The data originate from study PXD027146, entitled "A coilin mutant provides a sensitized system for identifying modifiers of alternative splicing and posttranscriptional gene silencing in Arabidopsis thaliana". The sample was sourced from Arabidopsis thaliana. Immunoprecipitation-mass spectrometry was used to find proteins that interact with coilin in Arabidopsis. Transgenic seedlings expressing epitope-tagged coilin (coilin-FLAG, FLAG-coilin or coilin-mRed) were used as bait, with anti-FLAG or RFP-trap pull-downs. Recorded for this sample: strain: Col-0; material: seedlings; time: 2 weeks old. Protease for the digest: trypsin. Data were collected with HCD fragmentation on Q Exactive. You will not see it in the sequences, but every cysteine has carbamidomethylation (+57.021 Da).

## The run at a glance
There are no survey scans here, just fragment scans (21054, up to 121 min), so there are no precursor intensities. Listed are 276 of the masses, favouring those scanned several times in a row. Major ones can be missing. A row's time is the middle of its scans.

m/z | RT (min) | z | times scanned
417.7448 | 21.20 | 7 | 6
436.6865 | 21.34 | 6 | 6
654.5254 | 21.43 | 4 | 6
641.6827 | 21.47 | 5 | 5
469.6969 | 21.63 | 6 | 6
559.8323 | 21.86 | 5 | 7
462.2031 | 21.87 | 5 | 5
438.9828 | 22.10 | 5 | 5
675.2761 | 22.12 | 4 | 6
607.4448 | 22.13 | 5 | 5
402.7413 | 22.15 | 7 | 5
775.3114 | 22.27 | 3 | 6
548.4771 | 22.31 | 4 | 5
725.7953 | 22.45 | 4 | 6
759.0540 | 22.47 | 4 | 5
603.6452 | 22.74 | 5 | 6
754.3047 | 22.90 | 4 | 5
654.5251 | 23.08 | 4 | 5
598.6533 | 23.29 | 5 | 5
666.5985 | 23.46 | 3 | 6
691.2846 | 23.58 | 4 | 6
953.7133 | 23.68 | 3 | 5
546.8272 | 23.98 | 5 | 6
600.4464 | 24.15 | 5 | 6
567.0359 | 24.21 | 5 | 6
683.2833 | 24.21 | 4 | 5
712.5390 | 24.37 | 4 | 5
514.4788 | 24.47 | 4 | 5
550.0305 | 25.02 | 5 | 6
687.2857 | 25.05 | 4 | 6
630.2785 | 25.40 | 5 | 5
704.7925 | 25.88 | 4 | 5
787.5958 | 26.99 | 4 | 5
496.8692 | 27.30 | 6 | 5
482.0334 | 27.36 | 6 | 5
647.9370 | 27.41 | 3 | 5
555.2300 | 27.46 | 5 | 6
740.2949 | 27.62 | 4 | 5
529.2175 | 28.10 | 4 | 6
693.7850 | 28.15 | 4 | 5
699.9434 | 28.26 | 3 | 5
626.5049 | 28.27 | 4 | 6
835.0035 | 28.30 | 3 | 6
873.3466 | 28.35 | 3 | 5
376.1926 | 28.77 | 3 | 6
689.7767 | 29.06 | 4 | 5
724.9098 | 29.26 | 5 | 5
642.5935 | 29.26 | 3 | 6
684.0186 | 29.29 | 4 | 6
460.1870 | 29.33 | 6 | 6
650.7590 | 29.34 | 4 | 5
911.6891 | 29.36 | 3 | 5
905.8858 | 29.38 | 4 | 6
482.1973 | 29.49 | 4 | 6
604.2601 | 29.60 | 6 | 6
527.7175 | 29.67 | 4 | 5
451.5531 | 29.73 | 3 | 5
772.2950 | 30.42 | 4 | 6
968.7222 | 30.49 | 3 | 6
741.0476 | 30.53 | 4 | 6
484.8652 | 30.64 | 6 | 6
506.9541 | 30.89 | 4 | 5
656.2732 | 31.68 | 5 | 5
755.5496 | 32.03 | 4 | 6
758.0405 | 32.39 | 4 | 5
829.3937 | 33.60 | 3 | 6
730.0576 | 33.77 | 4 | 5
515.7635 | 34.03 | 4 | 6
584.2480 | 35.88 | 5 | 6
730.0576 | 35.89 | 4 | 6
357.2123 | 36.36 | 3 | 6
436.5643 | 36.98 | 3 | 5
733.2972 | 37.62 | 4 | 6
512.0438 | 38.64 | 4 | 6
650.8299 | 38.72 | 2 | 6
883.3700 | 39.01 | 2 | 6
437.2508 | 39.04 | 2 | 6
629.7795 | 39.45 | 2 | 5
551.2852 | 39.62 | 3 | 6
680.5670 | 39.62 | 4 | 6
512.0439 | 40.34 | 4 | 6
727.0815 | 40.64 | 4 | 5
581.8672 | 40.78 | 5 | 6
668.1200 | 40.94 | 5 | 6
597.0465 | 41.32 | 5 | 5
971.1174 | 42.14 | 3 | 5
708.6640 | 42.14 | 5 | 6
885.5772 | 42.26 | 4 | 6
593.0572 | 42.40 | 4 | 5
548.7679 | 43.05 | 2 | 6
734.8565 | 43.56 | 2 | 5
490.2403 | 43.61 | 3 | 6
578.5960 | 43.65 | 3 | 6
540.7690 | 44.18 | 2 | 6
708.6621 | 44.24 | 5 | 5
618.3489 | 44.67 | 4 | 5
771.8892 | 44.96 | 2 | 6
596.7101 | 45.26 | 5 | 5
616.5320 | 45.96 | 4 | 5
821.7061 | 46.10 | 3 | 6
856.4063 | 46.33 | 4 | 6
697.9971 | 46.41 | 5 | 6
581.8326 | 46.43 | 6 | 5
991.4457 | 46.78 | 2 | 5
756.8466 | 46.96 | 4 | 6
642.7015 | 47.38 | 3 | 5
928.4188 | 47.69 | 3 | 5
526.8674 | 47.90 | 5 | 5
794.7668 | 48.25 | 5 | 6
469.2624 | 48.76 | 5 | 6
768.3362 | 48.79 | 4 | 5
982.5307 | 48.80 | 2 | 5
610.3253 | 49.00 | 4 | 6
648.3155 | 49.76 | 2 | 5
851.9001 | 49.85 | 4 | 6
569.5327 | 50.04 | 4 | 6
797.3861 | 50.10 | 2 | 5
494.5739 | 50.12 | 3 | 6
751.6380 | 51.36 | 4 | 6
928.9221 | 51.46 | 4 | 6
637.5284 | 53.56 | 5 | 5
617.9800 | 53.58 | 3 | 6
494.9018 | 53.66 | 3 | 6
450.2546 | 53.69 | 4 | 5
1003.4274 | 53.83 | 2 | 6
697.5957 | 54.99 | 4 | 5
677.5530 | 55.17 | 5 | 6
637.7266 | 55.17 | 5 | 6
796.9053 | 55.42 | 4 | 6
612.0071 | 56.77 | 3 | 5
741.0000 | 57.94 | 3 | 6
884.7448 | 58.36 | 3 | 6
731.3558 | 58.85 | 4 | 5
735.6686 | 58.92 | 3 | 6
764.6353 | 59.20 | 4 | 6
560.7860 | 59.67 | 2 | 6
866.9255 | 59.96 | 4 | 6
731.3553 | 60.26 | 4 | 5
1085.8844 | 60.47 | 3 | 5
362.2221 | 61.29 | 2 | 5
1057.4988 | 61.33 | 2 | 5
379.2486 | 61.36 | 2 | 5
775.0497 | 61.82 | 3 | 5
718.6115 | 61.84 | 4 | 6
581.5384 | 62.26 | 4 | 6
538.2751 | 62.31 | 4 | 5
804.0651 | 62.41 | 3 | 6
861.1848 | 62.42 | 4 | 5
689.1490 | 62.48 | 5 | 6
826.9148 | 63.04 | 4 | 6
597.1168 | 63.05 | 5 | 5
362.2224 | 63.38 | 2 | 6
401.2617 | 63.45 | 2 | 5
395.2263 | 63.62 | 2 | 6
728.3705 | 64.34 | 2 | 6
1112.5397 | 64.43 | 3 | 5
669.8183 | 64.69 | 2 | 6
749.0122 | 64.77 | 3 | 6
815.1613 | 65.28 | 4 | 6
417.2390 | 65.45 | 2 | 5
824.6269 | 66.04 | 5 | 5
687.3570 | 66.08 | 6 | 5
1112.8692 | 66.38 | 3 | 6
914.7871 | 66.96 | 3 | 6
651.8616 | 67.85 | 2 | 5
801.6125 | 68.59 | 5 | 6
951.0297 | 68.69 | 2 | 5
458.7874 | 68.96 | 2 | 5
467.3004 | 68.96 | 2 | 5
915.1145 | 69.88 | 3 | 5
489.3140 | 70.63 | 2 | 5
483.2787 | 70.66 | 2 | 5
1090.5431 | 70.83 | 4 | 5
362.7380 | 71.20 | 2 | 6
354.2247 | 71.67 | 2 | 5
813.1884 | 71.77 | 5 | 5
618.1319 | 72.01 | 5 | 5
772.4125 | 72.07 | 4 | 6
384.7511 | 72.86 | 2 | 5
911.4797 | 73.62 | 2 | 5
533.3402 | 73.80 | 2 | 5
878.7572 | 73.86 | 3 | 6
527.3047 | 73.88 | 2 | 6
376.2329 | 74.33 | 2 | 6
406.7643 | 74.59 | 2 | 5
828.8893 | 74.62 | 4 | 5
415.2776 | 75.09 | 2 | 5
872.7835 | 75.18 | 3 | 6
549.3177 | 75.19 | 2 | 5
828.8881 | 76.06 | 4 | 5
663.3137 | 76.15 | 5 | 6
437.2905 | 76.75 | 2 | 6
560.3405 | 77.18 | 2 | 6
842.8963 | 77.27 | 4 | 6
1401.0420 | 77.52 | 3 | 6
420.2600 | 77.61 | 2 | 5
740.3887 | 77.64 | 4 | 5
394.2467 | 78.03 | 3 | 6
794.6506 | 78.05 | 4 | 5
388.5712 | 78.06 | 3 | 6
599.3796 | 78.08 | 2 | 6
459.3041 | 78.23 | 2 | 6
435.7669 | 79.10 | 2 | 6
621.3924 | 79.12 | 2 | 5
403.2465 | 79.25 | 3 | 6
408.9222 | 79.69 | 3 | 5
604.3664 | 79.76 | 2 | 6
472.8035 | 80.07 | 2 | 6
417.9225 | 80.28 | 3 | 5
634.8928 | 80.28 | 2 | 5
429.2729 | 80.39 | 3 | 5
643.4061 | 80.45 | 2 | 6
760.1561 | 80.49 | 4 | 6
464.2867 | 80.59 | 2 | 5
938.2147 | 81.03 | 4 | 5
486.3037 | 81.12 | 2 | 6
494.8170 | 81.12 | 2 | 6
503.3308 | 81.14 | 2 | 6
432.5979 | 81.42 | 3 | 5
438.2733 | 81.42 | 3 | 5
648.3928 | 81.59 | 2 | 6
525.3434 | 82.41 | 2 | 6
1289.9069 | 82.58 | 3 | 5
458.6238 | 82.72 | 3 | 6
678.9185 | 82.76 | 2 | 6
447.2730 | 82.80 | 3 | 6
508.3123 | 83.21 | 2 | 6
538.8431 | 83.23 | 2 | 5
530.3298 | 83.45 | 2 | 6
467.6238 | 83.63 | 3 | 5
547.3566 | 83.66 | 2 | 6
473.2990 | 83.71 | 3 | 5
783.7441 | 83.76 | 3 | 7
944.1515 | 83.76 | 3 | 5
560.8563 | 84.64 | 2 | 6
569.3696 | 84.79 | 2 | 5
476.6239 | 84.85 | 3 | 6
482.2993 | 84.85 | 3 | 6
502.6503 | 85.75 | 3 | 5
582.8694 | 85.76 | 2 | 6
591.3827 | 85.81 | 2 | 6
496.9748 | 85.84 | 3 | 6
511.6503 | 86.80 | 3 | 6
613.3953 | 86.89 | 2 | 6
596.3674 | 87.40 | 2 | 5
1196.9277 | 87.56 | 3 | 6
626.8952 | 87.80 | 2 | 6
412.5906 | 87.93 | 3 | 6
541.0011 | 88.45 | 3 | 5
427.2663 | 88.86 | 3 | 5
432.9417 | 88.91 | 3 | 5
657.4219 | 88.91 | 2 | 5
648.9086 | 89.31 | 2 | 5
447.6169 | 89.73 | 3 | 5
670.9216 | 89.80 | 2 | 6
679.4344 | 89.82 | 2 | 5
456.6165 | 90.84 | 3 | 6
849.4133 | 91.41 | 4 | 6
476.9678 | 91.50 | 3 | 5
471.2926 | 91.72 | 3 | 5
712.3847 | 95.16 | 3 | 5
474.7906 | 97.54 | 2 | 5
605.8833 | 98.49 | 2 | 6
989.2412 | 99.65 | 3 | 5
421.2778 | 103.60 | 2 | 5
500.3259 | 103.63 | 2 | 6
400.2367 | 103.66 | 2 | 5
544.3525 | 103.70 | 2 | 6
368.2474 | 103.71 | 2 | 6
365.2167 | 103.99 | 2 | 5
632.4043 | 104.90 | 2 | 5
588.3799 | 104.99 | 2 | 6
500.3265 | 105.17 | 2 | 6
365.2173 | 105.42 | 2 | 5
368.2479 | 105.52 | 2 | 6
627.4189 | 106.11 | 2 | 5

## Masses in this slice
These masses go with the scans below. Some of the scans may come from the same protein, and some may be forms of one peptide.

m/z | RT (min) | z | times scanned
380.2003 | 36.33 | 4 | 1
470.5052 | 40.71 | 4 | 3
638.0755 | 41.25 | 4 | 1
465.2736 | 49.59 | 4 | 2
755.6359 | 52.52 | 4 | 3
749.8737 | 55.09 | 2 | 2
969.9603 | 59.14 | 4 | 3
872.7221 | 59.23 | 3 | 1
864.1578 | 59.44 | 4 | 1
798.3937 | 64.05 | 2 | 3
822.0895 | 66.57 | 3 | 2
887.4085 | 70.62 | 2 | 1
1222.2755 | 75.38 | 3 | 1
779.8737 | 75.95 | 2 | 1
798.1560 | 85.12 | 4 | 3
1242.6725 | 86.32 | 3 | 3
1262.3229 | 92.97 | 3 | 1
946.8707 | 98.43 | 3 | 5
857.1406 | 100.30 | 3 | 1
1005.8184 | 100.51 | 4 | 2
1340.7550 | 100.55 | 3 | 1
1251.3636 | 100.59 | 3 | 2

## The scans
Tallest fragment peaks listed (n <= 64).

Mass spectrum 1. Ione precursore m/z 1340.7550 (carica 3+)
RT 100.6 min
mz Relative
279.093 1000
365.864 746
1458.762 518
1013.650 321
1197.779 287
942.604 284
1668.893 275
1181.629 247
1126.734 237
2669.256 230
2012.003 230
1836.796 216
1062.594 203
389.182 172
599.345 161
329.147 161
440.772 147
Candidates:
- DLVGVLEDAIRGGYPILIIAEDIEQEALATLVVNKLR picked at isotope +1 (confidence 0.60)
From: Chaperonin 60 subunit beta 1, chloroplastic (CPN60B1, P21240) (or a close relative), if the peptide is right
Fragment matches:
| m/z | ion |
|---|---|
| 942.604 | y8 |
| 1013.650 | y9 |
| 1126.734 | y10 |
| 1197.779 | y11 |
| 1458.762 | b14 |
| 1668.893 | b16 |
| 329.147 | internal QEA |

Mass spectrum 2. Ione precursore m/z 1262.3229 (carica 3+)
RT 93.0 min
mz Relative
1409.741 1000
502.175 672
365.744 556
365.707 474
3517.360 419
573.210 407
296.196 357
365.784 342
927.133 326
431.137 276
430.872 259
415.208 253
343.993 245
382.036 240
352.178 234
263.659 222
Candidates:
- [Acetyl]-SGDEAAPVVVPPPVAEPAAIPEDMDLMTALELTLRK (confidence 0.35)
From: Small ribosomal subunit protein eS12z (RPS12A, Q9S9P1), if the peptide is right
Fragment matches:
| m/z | ion |
|---|---|
| 1409.741 | y26^2 |
| 431.137 | b4 |
| 502.175 | b5 |
| 573.210 | b6 |
| 296.196 | internal PVV |

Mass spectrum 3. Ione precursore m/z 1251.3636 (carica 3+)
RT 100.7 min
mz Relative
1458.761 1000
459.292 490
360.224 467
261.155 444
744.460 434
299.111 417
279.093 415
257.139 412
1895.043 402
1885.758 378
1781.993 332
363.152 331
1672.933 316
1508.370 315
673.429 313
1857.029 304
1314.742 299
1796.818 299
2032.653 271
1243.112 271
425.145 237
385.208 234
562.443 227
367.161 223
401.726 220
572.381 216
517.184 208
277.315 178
Candidates:
- DLVGVLEDAIRGGYPILIIAEDIEQEALATLVVNK picked at isotope +2 (confidence 0.90)
From: Chaperonin 60 subunit beta 1, chloroplastic (CPN60B1, P21240) (or a close relative)
Fragment matches:
| m/z | ion |
|---|---|
| 261.155 | y2 |
| 360.224 | y3 |
| 459.292 | y4 |
| 572.381 | y5 |
| 673.429 | y6 |
| 744.460 | y7 |
| 1314.742 | y12 |
| 385.208 | b4 |
| 1458.761 | b14 |
| 1781.993 | b17 |
| 1895.043 | b18 |

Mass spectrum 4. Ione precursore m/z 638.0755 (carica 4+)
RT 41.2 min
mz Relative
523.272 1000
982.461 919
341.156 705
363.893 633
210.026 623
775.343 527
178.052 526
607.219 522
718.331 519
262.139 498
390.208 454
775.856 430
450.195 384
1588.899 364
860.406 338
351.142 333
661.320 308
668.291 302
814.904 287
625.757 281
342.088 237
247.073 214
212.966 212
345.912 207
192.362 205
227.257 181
Candidates:
- IKTDKPFGINGSMDLRDGVDASGR (confidence 0.90)
From: Photosystem II 10 kDa polypeptide, chloroplastic (PSBR, P27202)
Fragment matches:
| m/z | ion |
|---|---|
| 390.208 | y4 |
| 661.320 | y7 |
| 523.272 | y10^2 |
| 718.331 | y14^2 |
| 775.343 | y15^2 |
| 860.406 | y17^2 |
| 982.461 | y19^2 |

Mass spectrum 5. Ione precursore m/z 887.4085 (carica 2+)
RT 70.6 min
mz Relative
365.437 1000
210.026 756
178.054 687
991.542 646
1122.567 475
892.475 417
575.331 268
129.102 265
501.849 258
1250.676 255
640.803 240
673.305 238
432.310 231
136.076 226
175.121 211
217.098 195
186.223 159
Candidates:
- FSECQMVMSVLWTR (confidence 0.90)
From: Clathrin interactor EPSIN 1 (EPSIN1, Q8VY07)
Fragment matches:
| m/z | ion |
|---|---|
| 175.121 | y1 |
| 575.331 | y4 |
| 892.475 | y7 |
| 991.542 | y8 |
| 217.098 | b2-H2O |

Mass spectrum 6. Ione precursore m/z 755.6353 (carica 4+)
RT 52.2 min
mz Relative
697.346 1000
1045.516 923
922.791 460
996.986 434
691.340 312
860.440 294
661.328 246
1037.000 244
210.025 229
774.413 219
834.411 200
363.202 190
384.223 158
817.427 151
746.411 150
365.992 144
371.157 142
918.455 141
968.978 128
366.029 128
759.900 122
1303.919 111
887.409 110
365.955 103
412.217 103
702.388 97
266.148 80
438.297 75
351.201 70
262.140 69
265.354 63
Candidates:
- VGPPPAPSGGLPGTDNSDQARDFALALKDR (confidence 0.90)
From: a variant or close relative of Oxygen-evolving enhancer protein 3-1, chloroplastic (PSBQ1, Q9XFT3)
Fragment matches:
| m/z | ion |
|---|---|
| 702.388 | y12^2 |
| 759.900 | y13^2 |
| 860.440 | y15^2 |
| 996.986 | y18^2 |
| 1045.516 | y19^2 |
| 697.346 | y19^3 |
| 834.411 | y24^3 |
| 922.791 | y27^3 |
| 351.201 | b4 |
| 817.427 | b10 |
| 1037.000 | y19-NH3^2 |
| 266.148 | internal PPA |
| 363.202 | internal PPPA |
| 371.157 | internal PGTD |
| 412.217 | internal PSGGL |

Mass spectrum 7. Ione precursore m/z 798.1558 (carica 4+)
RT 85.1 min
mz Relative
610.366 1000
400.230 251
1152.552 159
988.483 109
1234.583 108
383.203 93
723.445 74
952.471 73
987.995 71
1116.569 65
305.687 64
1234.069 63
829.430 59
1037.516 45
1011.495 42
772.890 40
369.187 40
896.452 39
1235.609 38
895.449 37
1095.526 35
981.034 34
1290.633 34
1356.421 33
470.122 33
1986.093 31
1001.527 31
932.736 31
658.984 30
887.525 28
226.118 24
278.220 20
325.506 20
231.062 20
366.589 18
Candidates: unassigned

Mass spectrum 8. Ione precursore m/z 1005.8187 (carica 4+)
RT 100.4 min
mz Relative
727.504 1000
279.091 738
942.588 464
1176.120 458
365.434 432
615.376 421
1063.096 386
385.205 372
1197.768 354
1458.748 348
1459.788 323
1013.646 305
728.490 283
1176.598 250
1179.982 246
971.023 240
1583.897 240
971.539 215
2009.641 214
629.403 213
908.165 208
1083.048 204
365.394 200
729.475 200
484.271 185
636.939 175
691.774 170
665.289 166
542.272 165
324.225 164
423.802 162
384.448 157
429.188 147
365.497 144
Candidates:
- DLVGVLEDAIRGGYPILIIAEDIEQEALATLVVNKLR picked at isotope +1 (confidence 0.90)
From: Chaperonin 60 subunit beta 1, chloroplastic (CPN60B1, P21240) (or a close relative)
Fragment matches:
| m/z | ion |
|---|---|
| 629.403 | y5 |
| 728.490 | y6 |
| 942.588 | y8 |
| 1013.646 | y9 |
| 1197.768 | y11 |
| 1583.897 | y14 |
| 971.023 | y17^2 |
| 1063.096 | y19^2 |
| 385.205 | b4 |
| 484.271 | b5 |
| 1458.748 | b14 |
| 324.225 | internal PIL |

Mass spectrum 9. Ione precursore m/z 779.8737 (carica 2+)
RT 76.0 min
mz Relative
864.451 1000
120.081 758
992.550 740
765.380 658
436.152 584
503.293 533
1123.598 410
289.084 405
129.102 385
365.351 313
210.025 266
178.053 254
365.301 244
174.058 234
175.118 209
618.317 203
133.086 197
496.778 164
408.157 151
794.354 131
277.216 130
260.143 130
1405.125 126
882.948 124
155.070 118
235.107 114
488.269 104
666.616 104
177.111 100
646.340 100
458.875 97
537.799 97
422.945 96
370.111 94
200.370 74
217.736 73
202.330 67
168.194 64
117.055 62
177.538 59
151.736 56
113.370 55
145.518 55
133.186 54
Candidates:
- [Acetyl]-MDFMKVFDQTVR (confidence 0.99)
From: Clathrin interactor EPSIN 1 (EPSIN1, Q8VY07)
Fragment matches:
| m/z | ion |
|---|---|
| 175.118 | y1 |
| 503.293 | y4 |
| 618.317 | y5 |
| 765.380 | y6 |
| 864.451 | y7 |
| 992.550 | y8 |
| 496.778 | y8^2 |
| 1123.598 | y9 |
| 174.058 | b1 |
| 289.084 | b2 |
| 436.152 | b3 |
| 794.354 | b6 |
| 488.269 | y8-NH3^2 |
| 408.157 | a3 |
| 260.143 | internal MK |
| 120.081 | immonium F |

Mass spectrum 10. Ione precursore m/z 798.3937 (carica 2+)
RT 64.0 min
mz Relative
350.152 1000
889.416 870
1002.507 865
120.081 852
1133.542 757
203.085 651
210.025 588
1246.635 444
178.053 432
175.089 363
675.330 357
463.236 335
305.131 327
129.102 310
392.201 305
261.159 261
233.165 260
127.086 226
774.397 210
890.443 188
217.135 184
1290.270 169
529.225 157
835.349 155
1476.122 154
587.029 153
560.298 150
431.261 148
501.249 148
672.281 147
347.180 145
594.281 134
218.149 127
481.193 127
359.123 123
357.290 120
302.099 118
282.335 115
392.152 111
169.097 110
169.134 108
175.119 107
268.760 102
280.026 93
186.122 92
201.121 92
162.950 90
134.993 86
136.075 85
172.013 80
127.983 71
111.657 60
Candidates:
- AMFLMIDVDENVAK (confidence 0.99)
From: Large ribosomal subunit protein uL4c (RPL4, O50061)
Fragment matches:
| m/z | ion |
|---|---|
| 218.149 | y2 |
| 431.261 | y4 |
| 560.298 | y5 |
| 675.330 | y6 |
| 774.397 | y7 |
| 889.416 | y8 |
| 1002.507 | y9 |
| 1133.542 | y10 |
| 1246.635 | y11 |
| 203.085 | b2 |
| 350.152 | b3 |
| 463.236 | b4 |
| 594.281 | b5 |
| 129.102 | y1-H2O |
| 201.121 | y2-NH3 |
| 175.089 | a2 |
| 233.165 | internal FL-CO |
| 261.159 | internal FL |
| 392.201 | internal MFL |
| 120.081 | immonium F |

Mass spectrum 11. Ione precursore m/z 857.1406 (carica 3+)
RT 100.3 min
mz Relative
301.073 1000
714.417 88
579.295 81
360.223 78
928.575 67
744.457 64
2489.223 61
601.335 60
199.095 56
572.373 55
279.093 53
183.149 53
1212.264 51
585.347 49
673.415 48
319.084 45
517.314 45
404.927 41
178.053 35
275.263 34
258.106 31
Candidates:
- GGYPILIIAEDIEQEALATLVVNK (confidence 0.90)
From: Chaperonin 60 subunit beta 1, chloroplastic (CPN60B1, P21240) (or a close relative)
Fragment matches:
| m/z | ion |
|---|---|
| 360.223 | y3 |
| 572.373 | y5 |
| 673.415 | y6 |
| 744.457 | y7 |
| 928.575 | y9 |
| 601.335 | b6 |
| 714.417 | b7 |

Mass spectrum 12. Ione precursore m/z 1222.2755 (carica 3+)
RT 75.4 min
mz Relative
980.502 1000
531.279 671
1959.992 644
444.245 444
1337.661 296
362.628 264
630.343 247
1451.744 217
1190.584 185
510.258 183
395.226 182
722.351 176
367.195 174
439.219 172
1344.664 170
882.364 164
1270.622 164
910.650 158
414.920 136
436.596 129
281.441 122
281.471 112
Candidates:
- QVDLFSASEPSVTVSSAPPTVDLFASSESVVSPEAK (confidence 0.60)
From: Clathrin interactor EPSIN 1 (EPSIN1, Q8VY07), if the peptide is right
Fragment matches:
| m/z | ion |
|---|---|
| 444.245 | y4 |
| 531.279 | y5 |
| 630.343 | y6 |
| 1190.584 | y12 |
| 1337.661 | y13 |
| 1959.992 | y19 |
| 980.502 | y19^2 |
| 1344.664 | y27^2 |
| 439.219 | b4-NH3 |
| 367.195 | internal APPT |
| 395.226 | internal PPTV |
| 510.258 | internal PPTVD |

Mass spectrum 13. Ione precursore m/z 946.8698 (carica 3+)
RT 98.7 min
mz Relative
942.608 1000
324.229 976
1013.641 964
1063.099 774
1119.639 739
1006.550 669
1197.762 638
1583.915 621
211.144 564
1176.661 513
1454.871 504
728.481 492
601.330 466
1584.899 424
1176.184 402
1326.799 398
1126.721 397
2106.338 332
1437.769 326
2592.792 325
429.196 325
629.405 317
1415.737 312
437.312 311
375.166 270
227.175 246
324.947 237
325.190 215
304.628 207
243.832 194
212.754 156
Compared with scan 11, the neutral mass is about 269.19 Da heavier. Shared peaks include scan 11's b6. Shifted by that mass: scan 11's y3 to 629.405 (y5 here), y6 to 942.608 (y8 here), y7 to 1013.641 (y9 here), y9 to 1197.762 (y11 here).
Candidates:
- GGYPILIIAEDIEQEALATLVVNKLR (confidence 0.99)
From: Chaperonin 60 subunit beta 1, chloroplastic (CPN60B1, P21240) (or a close relative)
Fragment matches:
| m/z | ion |
|---|---|
| 629.405 | y5 |
| 728.481 | y6 |
| 942.608 | y8 |
| 1013.641 | y9 |
| 1126.721 | y10 |
| 1197.762 | y11 |
| 1326.799 | y12 |
| 1454.871 | y13 |
| 1583.915 | y14 |
| 1006.550 | y18^2 |
| 1063.099 | y19^2 |
| 1119.639 | y20^2 |
| 1176.184 | y21^2 |
| 375.166 | b4 |
| 601.330 | b6 |
| 211.144 | internal PI |
| 227.175 | internal IL |
| 324.229 | internal PIL |
| 429.196 | internal IAED |
| 437.312 | internal PILI |

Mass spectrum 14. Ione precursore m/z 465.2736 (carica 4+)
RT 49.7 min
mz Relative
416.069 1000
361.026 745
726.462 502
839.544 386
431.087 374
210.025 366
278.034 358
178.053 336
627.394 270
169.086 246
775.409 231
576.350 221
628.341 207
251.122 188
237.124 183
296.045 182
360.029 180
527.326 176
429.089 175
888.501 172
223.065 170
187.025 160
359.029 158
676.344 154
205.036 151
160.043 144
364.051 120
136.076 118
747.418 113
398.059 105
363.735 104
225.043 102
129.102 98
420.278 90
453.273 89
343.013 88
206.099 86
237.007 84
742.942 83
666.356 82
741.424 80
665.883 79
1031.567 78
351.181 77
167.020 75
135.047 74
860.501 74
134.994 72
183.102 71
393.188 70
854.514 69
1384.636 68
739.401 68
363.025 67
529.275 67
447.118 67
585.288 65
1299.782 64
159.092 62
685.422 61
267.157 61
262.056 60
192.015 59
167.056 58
Candidates:
- MFLRGDSVIIVLRNPK (confidence 0.90)
From: Small nuclear ribonucleoprotein Sm D2 (At2g47640, Q8RUH0)
Fragment matches:
| m/z | ion |
|---|---|
| 627.394 | y5 |
| 726.462 | y6 |
| 363.735 | y6^2 |
| 839.544 | y7 |
| 420.278 | y7^2 |
| 527.326 | y14^3 |
| 576.350 | y15^3 |
| 129.102 | y1-H2O |
| 251.122 | a2 |

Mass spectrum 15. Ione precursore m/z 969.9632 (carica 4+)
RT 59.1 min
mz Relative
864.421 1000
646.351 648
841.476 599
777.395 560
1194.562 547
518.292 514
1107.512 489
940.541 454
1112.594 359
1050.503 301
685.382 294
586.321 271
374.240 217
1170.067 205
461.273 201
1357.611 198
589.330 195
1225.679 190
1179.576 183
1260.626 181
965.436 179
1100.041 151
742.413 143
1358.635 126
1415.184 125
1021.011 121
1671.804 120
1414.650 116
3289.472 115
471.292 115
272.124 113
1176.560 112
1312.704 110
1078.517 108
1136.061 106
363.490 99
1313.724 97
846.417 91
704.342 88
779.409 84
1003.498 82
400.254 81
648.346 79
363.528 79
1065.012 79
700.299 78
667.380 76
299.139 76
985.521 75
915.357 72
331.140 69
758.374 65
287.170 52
Candidates:
- KASLADVGVVGDLSNEDGNKASAASYYSGWSMGAGSGLGK (confidence 0.99)
From: Clathrin interactor EPSIN 1 (EPSIN1, Q8VY07)
Fragment matches:
| m/z | ion |
|---|---|
| 374.240 | y4 |
| 461.273 | y5 |
| 518.292 | y6 |
| 589.330 | y7 |
| 646.351 | y8 |
| 777.395 | y9 |
| 864.421 | y10 |
| 1050.503 | y11 |
| 1107.512 | y12 |
| 1194.562 | y13 |
| 1357.611 | y14 |
| 287.170 | b3 |
| 400.254 | b4 |
| 471.292 | b5 |
| 586.321 | b6 |
| 685.382 | b7 |
| 742.413 | b8 |
| 841.476 | b9 |
| 940.541 | b10 |
| 1112.594 | b12 |
| 1225.679 | b13 |
| 1312.704 | b14 |
| 1021.011 | b21^2 |
| 1100.041 | b23^2 |
| 1260.626 | b26^2 |
| 846.417 | y10-H2O |
| 1176.560 | y13-H2O |
| 667.380 | b7-H2O |
| 648.346 | b14-NH3^2 |
| 1170.067 | b25-H2O^2 |
| 272.124 | internal DVG |
| 331.140 | internal SGW |

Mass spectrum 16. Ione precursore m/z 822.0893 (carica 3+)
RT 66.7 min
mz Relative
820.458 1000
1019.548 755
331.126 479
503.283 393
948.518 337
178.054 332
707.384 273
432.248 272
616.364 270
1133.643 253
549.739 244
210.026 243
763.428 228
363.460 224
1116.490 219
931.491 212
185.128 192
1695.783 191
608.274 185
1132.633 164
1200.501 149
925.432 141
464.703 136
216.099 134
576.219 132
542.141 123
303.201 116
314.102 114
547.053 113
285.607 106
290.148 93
Candidates:
- TNDLAGDGTTTSVVLAQGFIAEGVK (confidence 0.90)
From: Chaperonin 60 subunit beta 1, chloroplastic (CPN60B1, P21240) (or a close relative)
Fragment matches:
| m/z | ion |
|---|---|
| 303.201 | y3 |
| 432.248 | y4 |
| 503.283 | y5 |
| 616.364 | y6 |
| 763.428 | y7 |
| 820.458 | y8 |
| 948.518 | y9 |
| 1019.548 | y10 |
| 1132.633 | y11 |
| 216.099 | b2 |
| 331.126 | b3 |
| 931.491 | y9-NH3 |
| 314.102 | b3-NH3 |
| 1116.490 | b12-H2O |
| 185.128 | internal LA |

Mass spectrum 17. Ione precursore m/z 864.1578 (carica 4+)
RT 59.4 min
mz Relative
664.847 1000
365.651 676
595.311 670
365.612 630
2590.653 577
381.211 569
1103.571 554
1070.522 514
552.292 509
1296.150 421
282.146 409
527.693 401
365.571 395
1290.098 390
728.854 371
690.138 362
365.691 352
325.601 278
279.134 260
Candidates:
- [Gln->pyro-Glu]-QAVVDAVESGHIGGYSGDVWDPQPAPKDHPWR (confidence 0.60)
From: Formate dehydrogenase, chloroplastic/mitochondrial (FDH1, Q9S7E4), if the peptide is right
Fragment matches:
| m/z | ion |
|---|---|
| 595.311 | y4 |
| 1103.571 | y9 |
| 552.292 | y9^2 |
| 664.847 | y11^2 |
| 282.146 | b3 |
| 381.211 | b4 |

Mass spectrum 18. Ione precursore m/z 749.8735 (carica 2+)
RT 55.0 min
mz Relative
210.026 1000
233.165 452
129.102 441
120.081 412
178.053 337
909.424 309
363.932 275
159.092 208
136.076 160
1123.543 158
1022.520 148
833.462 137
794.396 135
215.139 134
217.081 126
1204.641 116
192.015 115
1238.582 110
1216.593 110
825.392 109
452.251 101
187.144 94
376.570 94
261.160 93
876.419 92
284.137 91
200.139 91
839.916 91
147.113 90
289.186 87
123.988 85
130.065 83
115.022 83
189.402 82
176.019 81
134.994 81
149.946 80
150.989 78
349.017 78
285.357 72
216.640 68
Candidates:
- LFDTIDNLDYAAK (confidence 0.99)
From: Oxygen-evolving enhancer protein 3-1, chloroplastic (PSBQ1, Q9XFT3)
Fragment matches:
| m/z | ion |
|---|---|
| 147.113 | y1 |
| 289.186 | y3 |
| 452.251 | y4 |
| 794.396 | y7 |
| 909.424 | y8 |
| 1022.520 | y9 |
| 1123.543 | y10 |
| 1238.582 | y11 |
| 261.160 | b2 |
| 129.102 | y1-H2O |
| 200.139 | y2-H2O |
| 233.165 | a2 |
| 120.081 | immonium F |
| 136.076 | immonium Y |

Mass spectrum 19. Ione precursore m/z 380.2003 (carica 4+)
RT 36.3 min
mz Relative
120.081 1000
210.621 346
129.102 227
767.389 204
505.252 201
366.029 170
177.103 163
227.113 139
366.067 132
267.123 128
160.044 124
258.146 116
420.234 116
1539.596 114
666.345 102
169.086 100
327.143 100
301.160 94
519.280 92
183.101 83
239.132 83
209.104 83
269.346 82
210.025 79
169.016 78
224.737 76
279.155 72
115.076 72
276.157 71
Candidates:
- SRGFGFVTFKDEK (confidence 0.99)
From: Glycine-rich RNA-binding protein 7 (RBG7, Q03250) (or a close relative)
Fragment matches:
| m/z | ion |
|---|---|
| 276.157 | y2 |
| 519.280 | y4 |
| 666.345 | y5 |
| 767.389 | y6 |
| 301.160 | b3 |
| 505.252 | b5 |
| 129.102 | y1-H2O |
| 258.146 | y2-H2O |
| 227.113 | b2-NH3 |
| 120.081 | immonium F |

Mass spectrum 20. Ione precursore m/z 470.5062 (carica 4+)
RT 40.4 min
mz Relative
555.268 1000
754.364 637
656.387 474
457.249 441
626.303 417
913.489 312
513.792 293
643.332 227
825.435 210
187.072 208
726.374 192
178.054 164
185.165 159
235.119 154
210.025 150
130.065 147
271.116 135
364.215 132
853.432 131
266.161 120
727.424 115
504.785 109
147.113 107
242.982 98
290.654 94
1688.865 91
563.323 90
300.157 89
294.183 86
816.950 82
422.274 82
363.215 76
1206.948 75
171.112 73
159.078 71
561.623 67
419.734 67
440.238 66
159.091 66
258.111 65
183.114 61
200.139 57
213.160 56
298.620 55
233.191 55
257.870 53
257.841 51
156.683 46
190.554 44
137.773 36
Candidates:
- NNPGFIVRKVYDTVEK (confidence 0.90)
From: ASI1-immunoprecipitated protein 3 (AIPP3, Q8RXT5)
Fragment matches:
| m/z | ion |
|---|---|
| 147.113 | y1 |
| 754.364 | y6 |
| 853.432 | y7 |
| 643.332 | b6 |
| 513.792 | b9^2 |
| 563.323 | b10^2 |
| 816.950 | y14-H2O^2 |
| 626.303 | b6-NH3 |
| 504.785 | b9-H2O^2 |

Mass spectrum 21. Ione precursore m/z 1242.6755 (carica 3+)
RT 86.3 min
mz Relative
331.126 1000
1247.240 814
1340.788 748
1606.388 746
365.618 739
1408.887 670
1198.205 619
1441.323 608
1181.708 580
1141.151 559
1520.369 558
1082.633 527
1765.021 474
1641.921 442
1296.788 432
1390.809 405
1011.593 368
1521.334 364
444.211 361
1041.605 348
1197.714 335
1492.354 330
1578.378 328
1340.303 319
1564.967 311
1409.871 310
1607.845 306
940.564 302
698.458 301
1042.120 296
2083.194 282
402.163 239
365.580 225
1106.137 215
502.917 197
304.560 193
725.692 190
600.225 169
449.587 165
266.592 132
Against scan 16, this peptide measures about 1261.76 Da heavier. The peaks in common include that scan's b3. Moved by the same mass: scan 16's y3 to 1564.967 (y16 here), y5 to 1765.021 (y18 here).
Candidates:
- TNDLAGDGTTTSVVLAQGFIAEGVKVVAAGANPVLITR (confidence 0.99)
From: Chaperonin 60 subunit beta 1, chloroplastic (CPN60B1, P21240) (or a close relative)
Fragment matches:
| m/z | ion |
|---|---|
| 698.458 | y6 |
| 940.564 | y9 |
| 1011.593 | y10 |
| 1082.633 | y11 |
| 1181.708 | y12 |
| 1408.887 | y14 |
| 1564.967 | y16 |
| 1765.021 | y18 |
| 1041.605 | y21^2 |
| 1141.151 | y23^2 |
| 1197.714 | y24^2 |
| 1247.240 | y25^2 |
| 1296.788 | y26^2 |
| 1340.303 | y27^2 |
| 1390.809 | y28^2 |
| 1441.323 | y29^2 |
| 1520.369 | y31^2 |
| 1606.388 | y33^2 |
| 1641.921 | y34^2 |
| 331.126 | b3 |
| 444.211 | b4 |

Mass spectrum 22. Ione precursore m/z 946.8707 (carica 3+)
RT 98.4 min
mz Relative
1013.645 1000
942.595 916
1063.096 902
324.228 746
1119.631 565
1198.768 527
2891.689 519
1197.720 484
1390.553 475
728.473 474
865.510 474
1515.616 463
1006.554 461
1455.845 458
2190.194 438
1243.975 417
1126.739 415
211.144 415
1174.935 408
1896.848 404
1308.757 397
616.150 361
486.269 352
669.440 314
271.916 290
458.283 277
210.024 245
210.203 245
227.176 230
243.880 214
Same precursor as scan 13 and at about the same time. The peaks in common include scan 13's y6, y8, y9, y10, y18^2, y19^2 and y20^2.
Candidates:
- GGYPILIIAEDIEQEALATLVVNKLR (confidence 0.90)
From: Chaperonin 60 subunit beta 1, chloroplastic (CPN60B1, P21240) (or a close relative)
Fragment matches:
| m/z | ion |
|---|---|
| 728.473 | y6 |
| 942.595 | y8 |
| 1013.645 | y9 |
| 1126.739 | y10 |
| 1006.554 | y18^2 |
| 1063.096 | y19^2 |
| 1119.631 | y20^2 |
| 324.228 | internal PIL |

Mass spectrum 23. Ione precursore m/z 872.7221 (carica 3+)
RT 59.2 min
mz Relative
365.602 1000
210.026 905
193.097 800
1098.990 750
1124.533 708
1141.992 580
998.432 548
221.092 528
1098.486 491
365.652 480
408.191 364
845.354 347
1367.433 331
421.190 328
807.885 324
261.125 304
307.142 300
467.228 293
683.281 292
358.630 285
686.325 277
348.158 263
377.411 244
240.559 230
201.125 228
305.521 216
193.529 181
Candidates:
- GYISPYFVTDSEKMSVEFDNCK (confidence 0.90)
From: Chaperonin 60 subunit beta 1, chloroplastic (CPN60B1, P21240)
Fragment matches:
| m/z | ion |
|---|---|
| 307.142 | y2 |
| 421.190 | y3 |
| 683.281 | y5 |
| 998.432 | y8 |
| 845.354 | y14^2 |
| 1141.992 | y19^2 |
| 221.092 | b2 |
| 1098.486 | b19^2 |
| 193.097 | a2 |
| 408.191 | internal PYF |
| 1098.990 | b19^2 isotope |

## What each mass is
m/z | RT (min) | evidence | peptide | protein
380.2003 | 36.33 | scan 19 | SRGFGFVTFKDEK | RBG7 (or a close relative)
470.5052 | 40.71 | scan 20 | NNPGFIVRKVYDTVEK | AIPP3
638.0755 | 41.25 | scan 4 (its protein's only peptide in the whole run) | IKTDKPFGINGSMDLRDGVDASGR | PSBR (rests on one peptide)
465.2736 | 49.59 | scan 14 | MFLRGDSVIIVLRNPK | Small nuclear ribonucleoprotein Sm D2 (Q8RUH0)
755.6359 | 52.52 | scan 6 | VGPPPAPSGGLPGTDNSDQARDFALALKDR | a variant or close relative of PSBQ1
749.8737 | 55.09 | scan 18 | LFDTIDNLDYAAK | PSBQ1
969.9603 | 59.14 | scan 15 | KASLADVGVVGDLSNEDGNKASAASYYSGWSMGAGSGLGK | EPSIN1
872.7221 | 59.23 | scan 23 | GYISPYFVTDSEKMSVEFDNCK | CPN60B1
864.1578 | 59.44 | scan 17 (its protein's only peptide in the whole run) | [Gln->pyro-Glu]-QAVVDAVESGHIGGYSGDVWDPQPAPKDHPWR (uncertain) | FDH1, if the peptide is right (rests on one peptide)
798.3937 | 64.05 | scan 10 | AMFLMIDVDENVAK | RPL4
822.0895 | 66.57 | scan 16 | TNDLAGDGTTTSVVLAQGFIAEGVK | CPN60B1 (or a close relative)
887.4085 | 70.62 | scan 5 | FSECQMVMSVLWTR | EPSIN1
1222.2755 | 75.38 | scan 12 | QVDLFSASEPSVTVSSAPPTVDLFASSESVVSPEAK (uncertain) | EPSIN1, if the peptide is right
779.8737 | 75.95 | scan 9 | [Acetyl]-MDFMKVFDQTVR | EPSIN1
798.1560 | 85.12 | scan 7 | no label | -
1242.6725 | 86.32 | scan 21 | TNDLAGDGTTTSVVLAQGFIAEGVKVVAAGANPVLITR | CPN60B1 (or a close relative)
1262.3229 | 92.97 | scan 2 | [Acetyl]-SGDEAAPVVVPPPVAEPAAIPEDMDLMTALELTLRK (only a guess) | RPS12A, if the peptide is right
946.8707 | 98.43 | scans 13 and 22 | GGYPILIIAEDIEQEALATLVVNKLR | CPN60B1 (or a close relative)
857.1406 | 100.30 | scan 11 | GGYPILIIAEDIEQEALATLVVNK | CPN60B1 (or a close relative)
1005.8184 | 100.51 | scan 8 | DLVGVLEDAIRGGYPILIIAEDIEQEALATLVVNKLR picked at isotope +1 | CPN60B1 (or a close relative)
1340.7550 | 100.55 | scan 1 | DLVGVLEDAIRGGYPILIIAEDIEQEALATLVVNKLR picked at isotope +1 (uncertain) | CPN60B1 (or a close relative), if the peptide is right
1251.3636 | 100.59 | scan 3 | DLVGVLEDAIRGGYPILIIAEDIEQEALATLVVNK picked at isotope +2 | CPN60B1 (or a close relative)

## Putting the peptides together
- Scans 3, 8, 11, 13, 16, 21, 22 and 23: 7 peptides of Chaperonin 60 subunit beta 1, chloroplastic (CPN60B1, P21240). These scans cover residues 136-173, 252-273 and 286-322 of its 600 residues. 6 of the peptides could also come from a close relative. Scan 1 may belong here too.
- Scans 5, 9 and 15: 3 peptides of Clathrin interactor EPSIN 1 (EPSIN1, Q8VY07). These scans cover residues 1-12, 58-71 and 480-519 of its 560 residues. Scan 12 may belong here too.
- Scans 6 and 18: 2 peptides of Oxygen-evolving enhancer protein 3-1, chloroplastic (PSBQ1, Q9XFT3) or of its close relatives.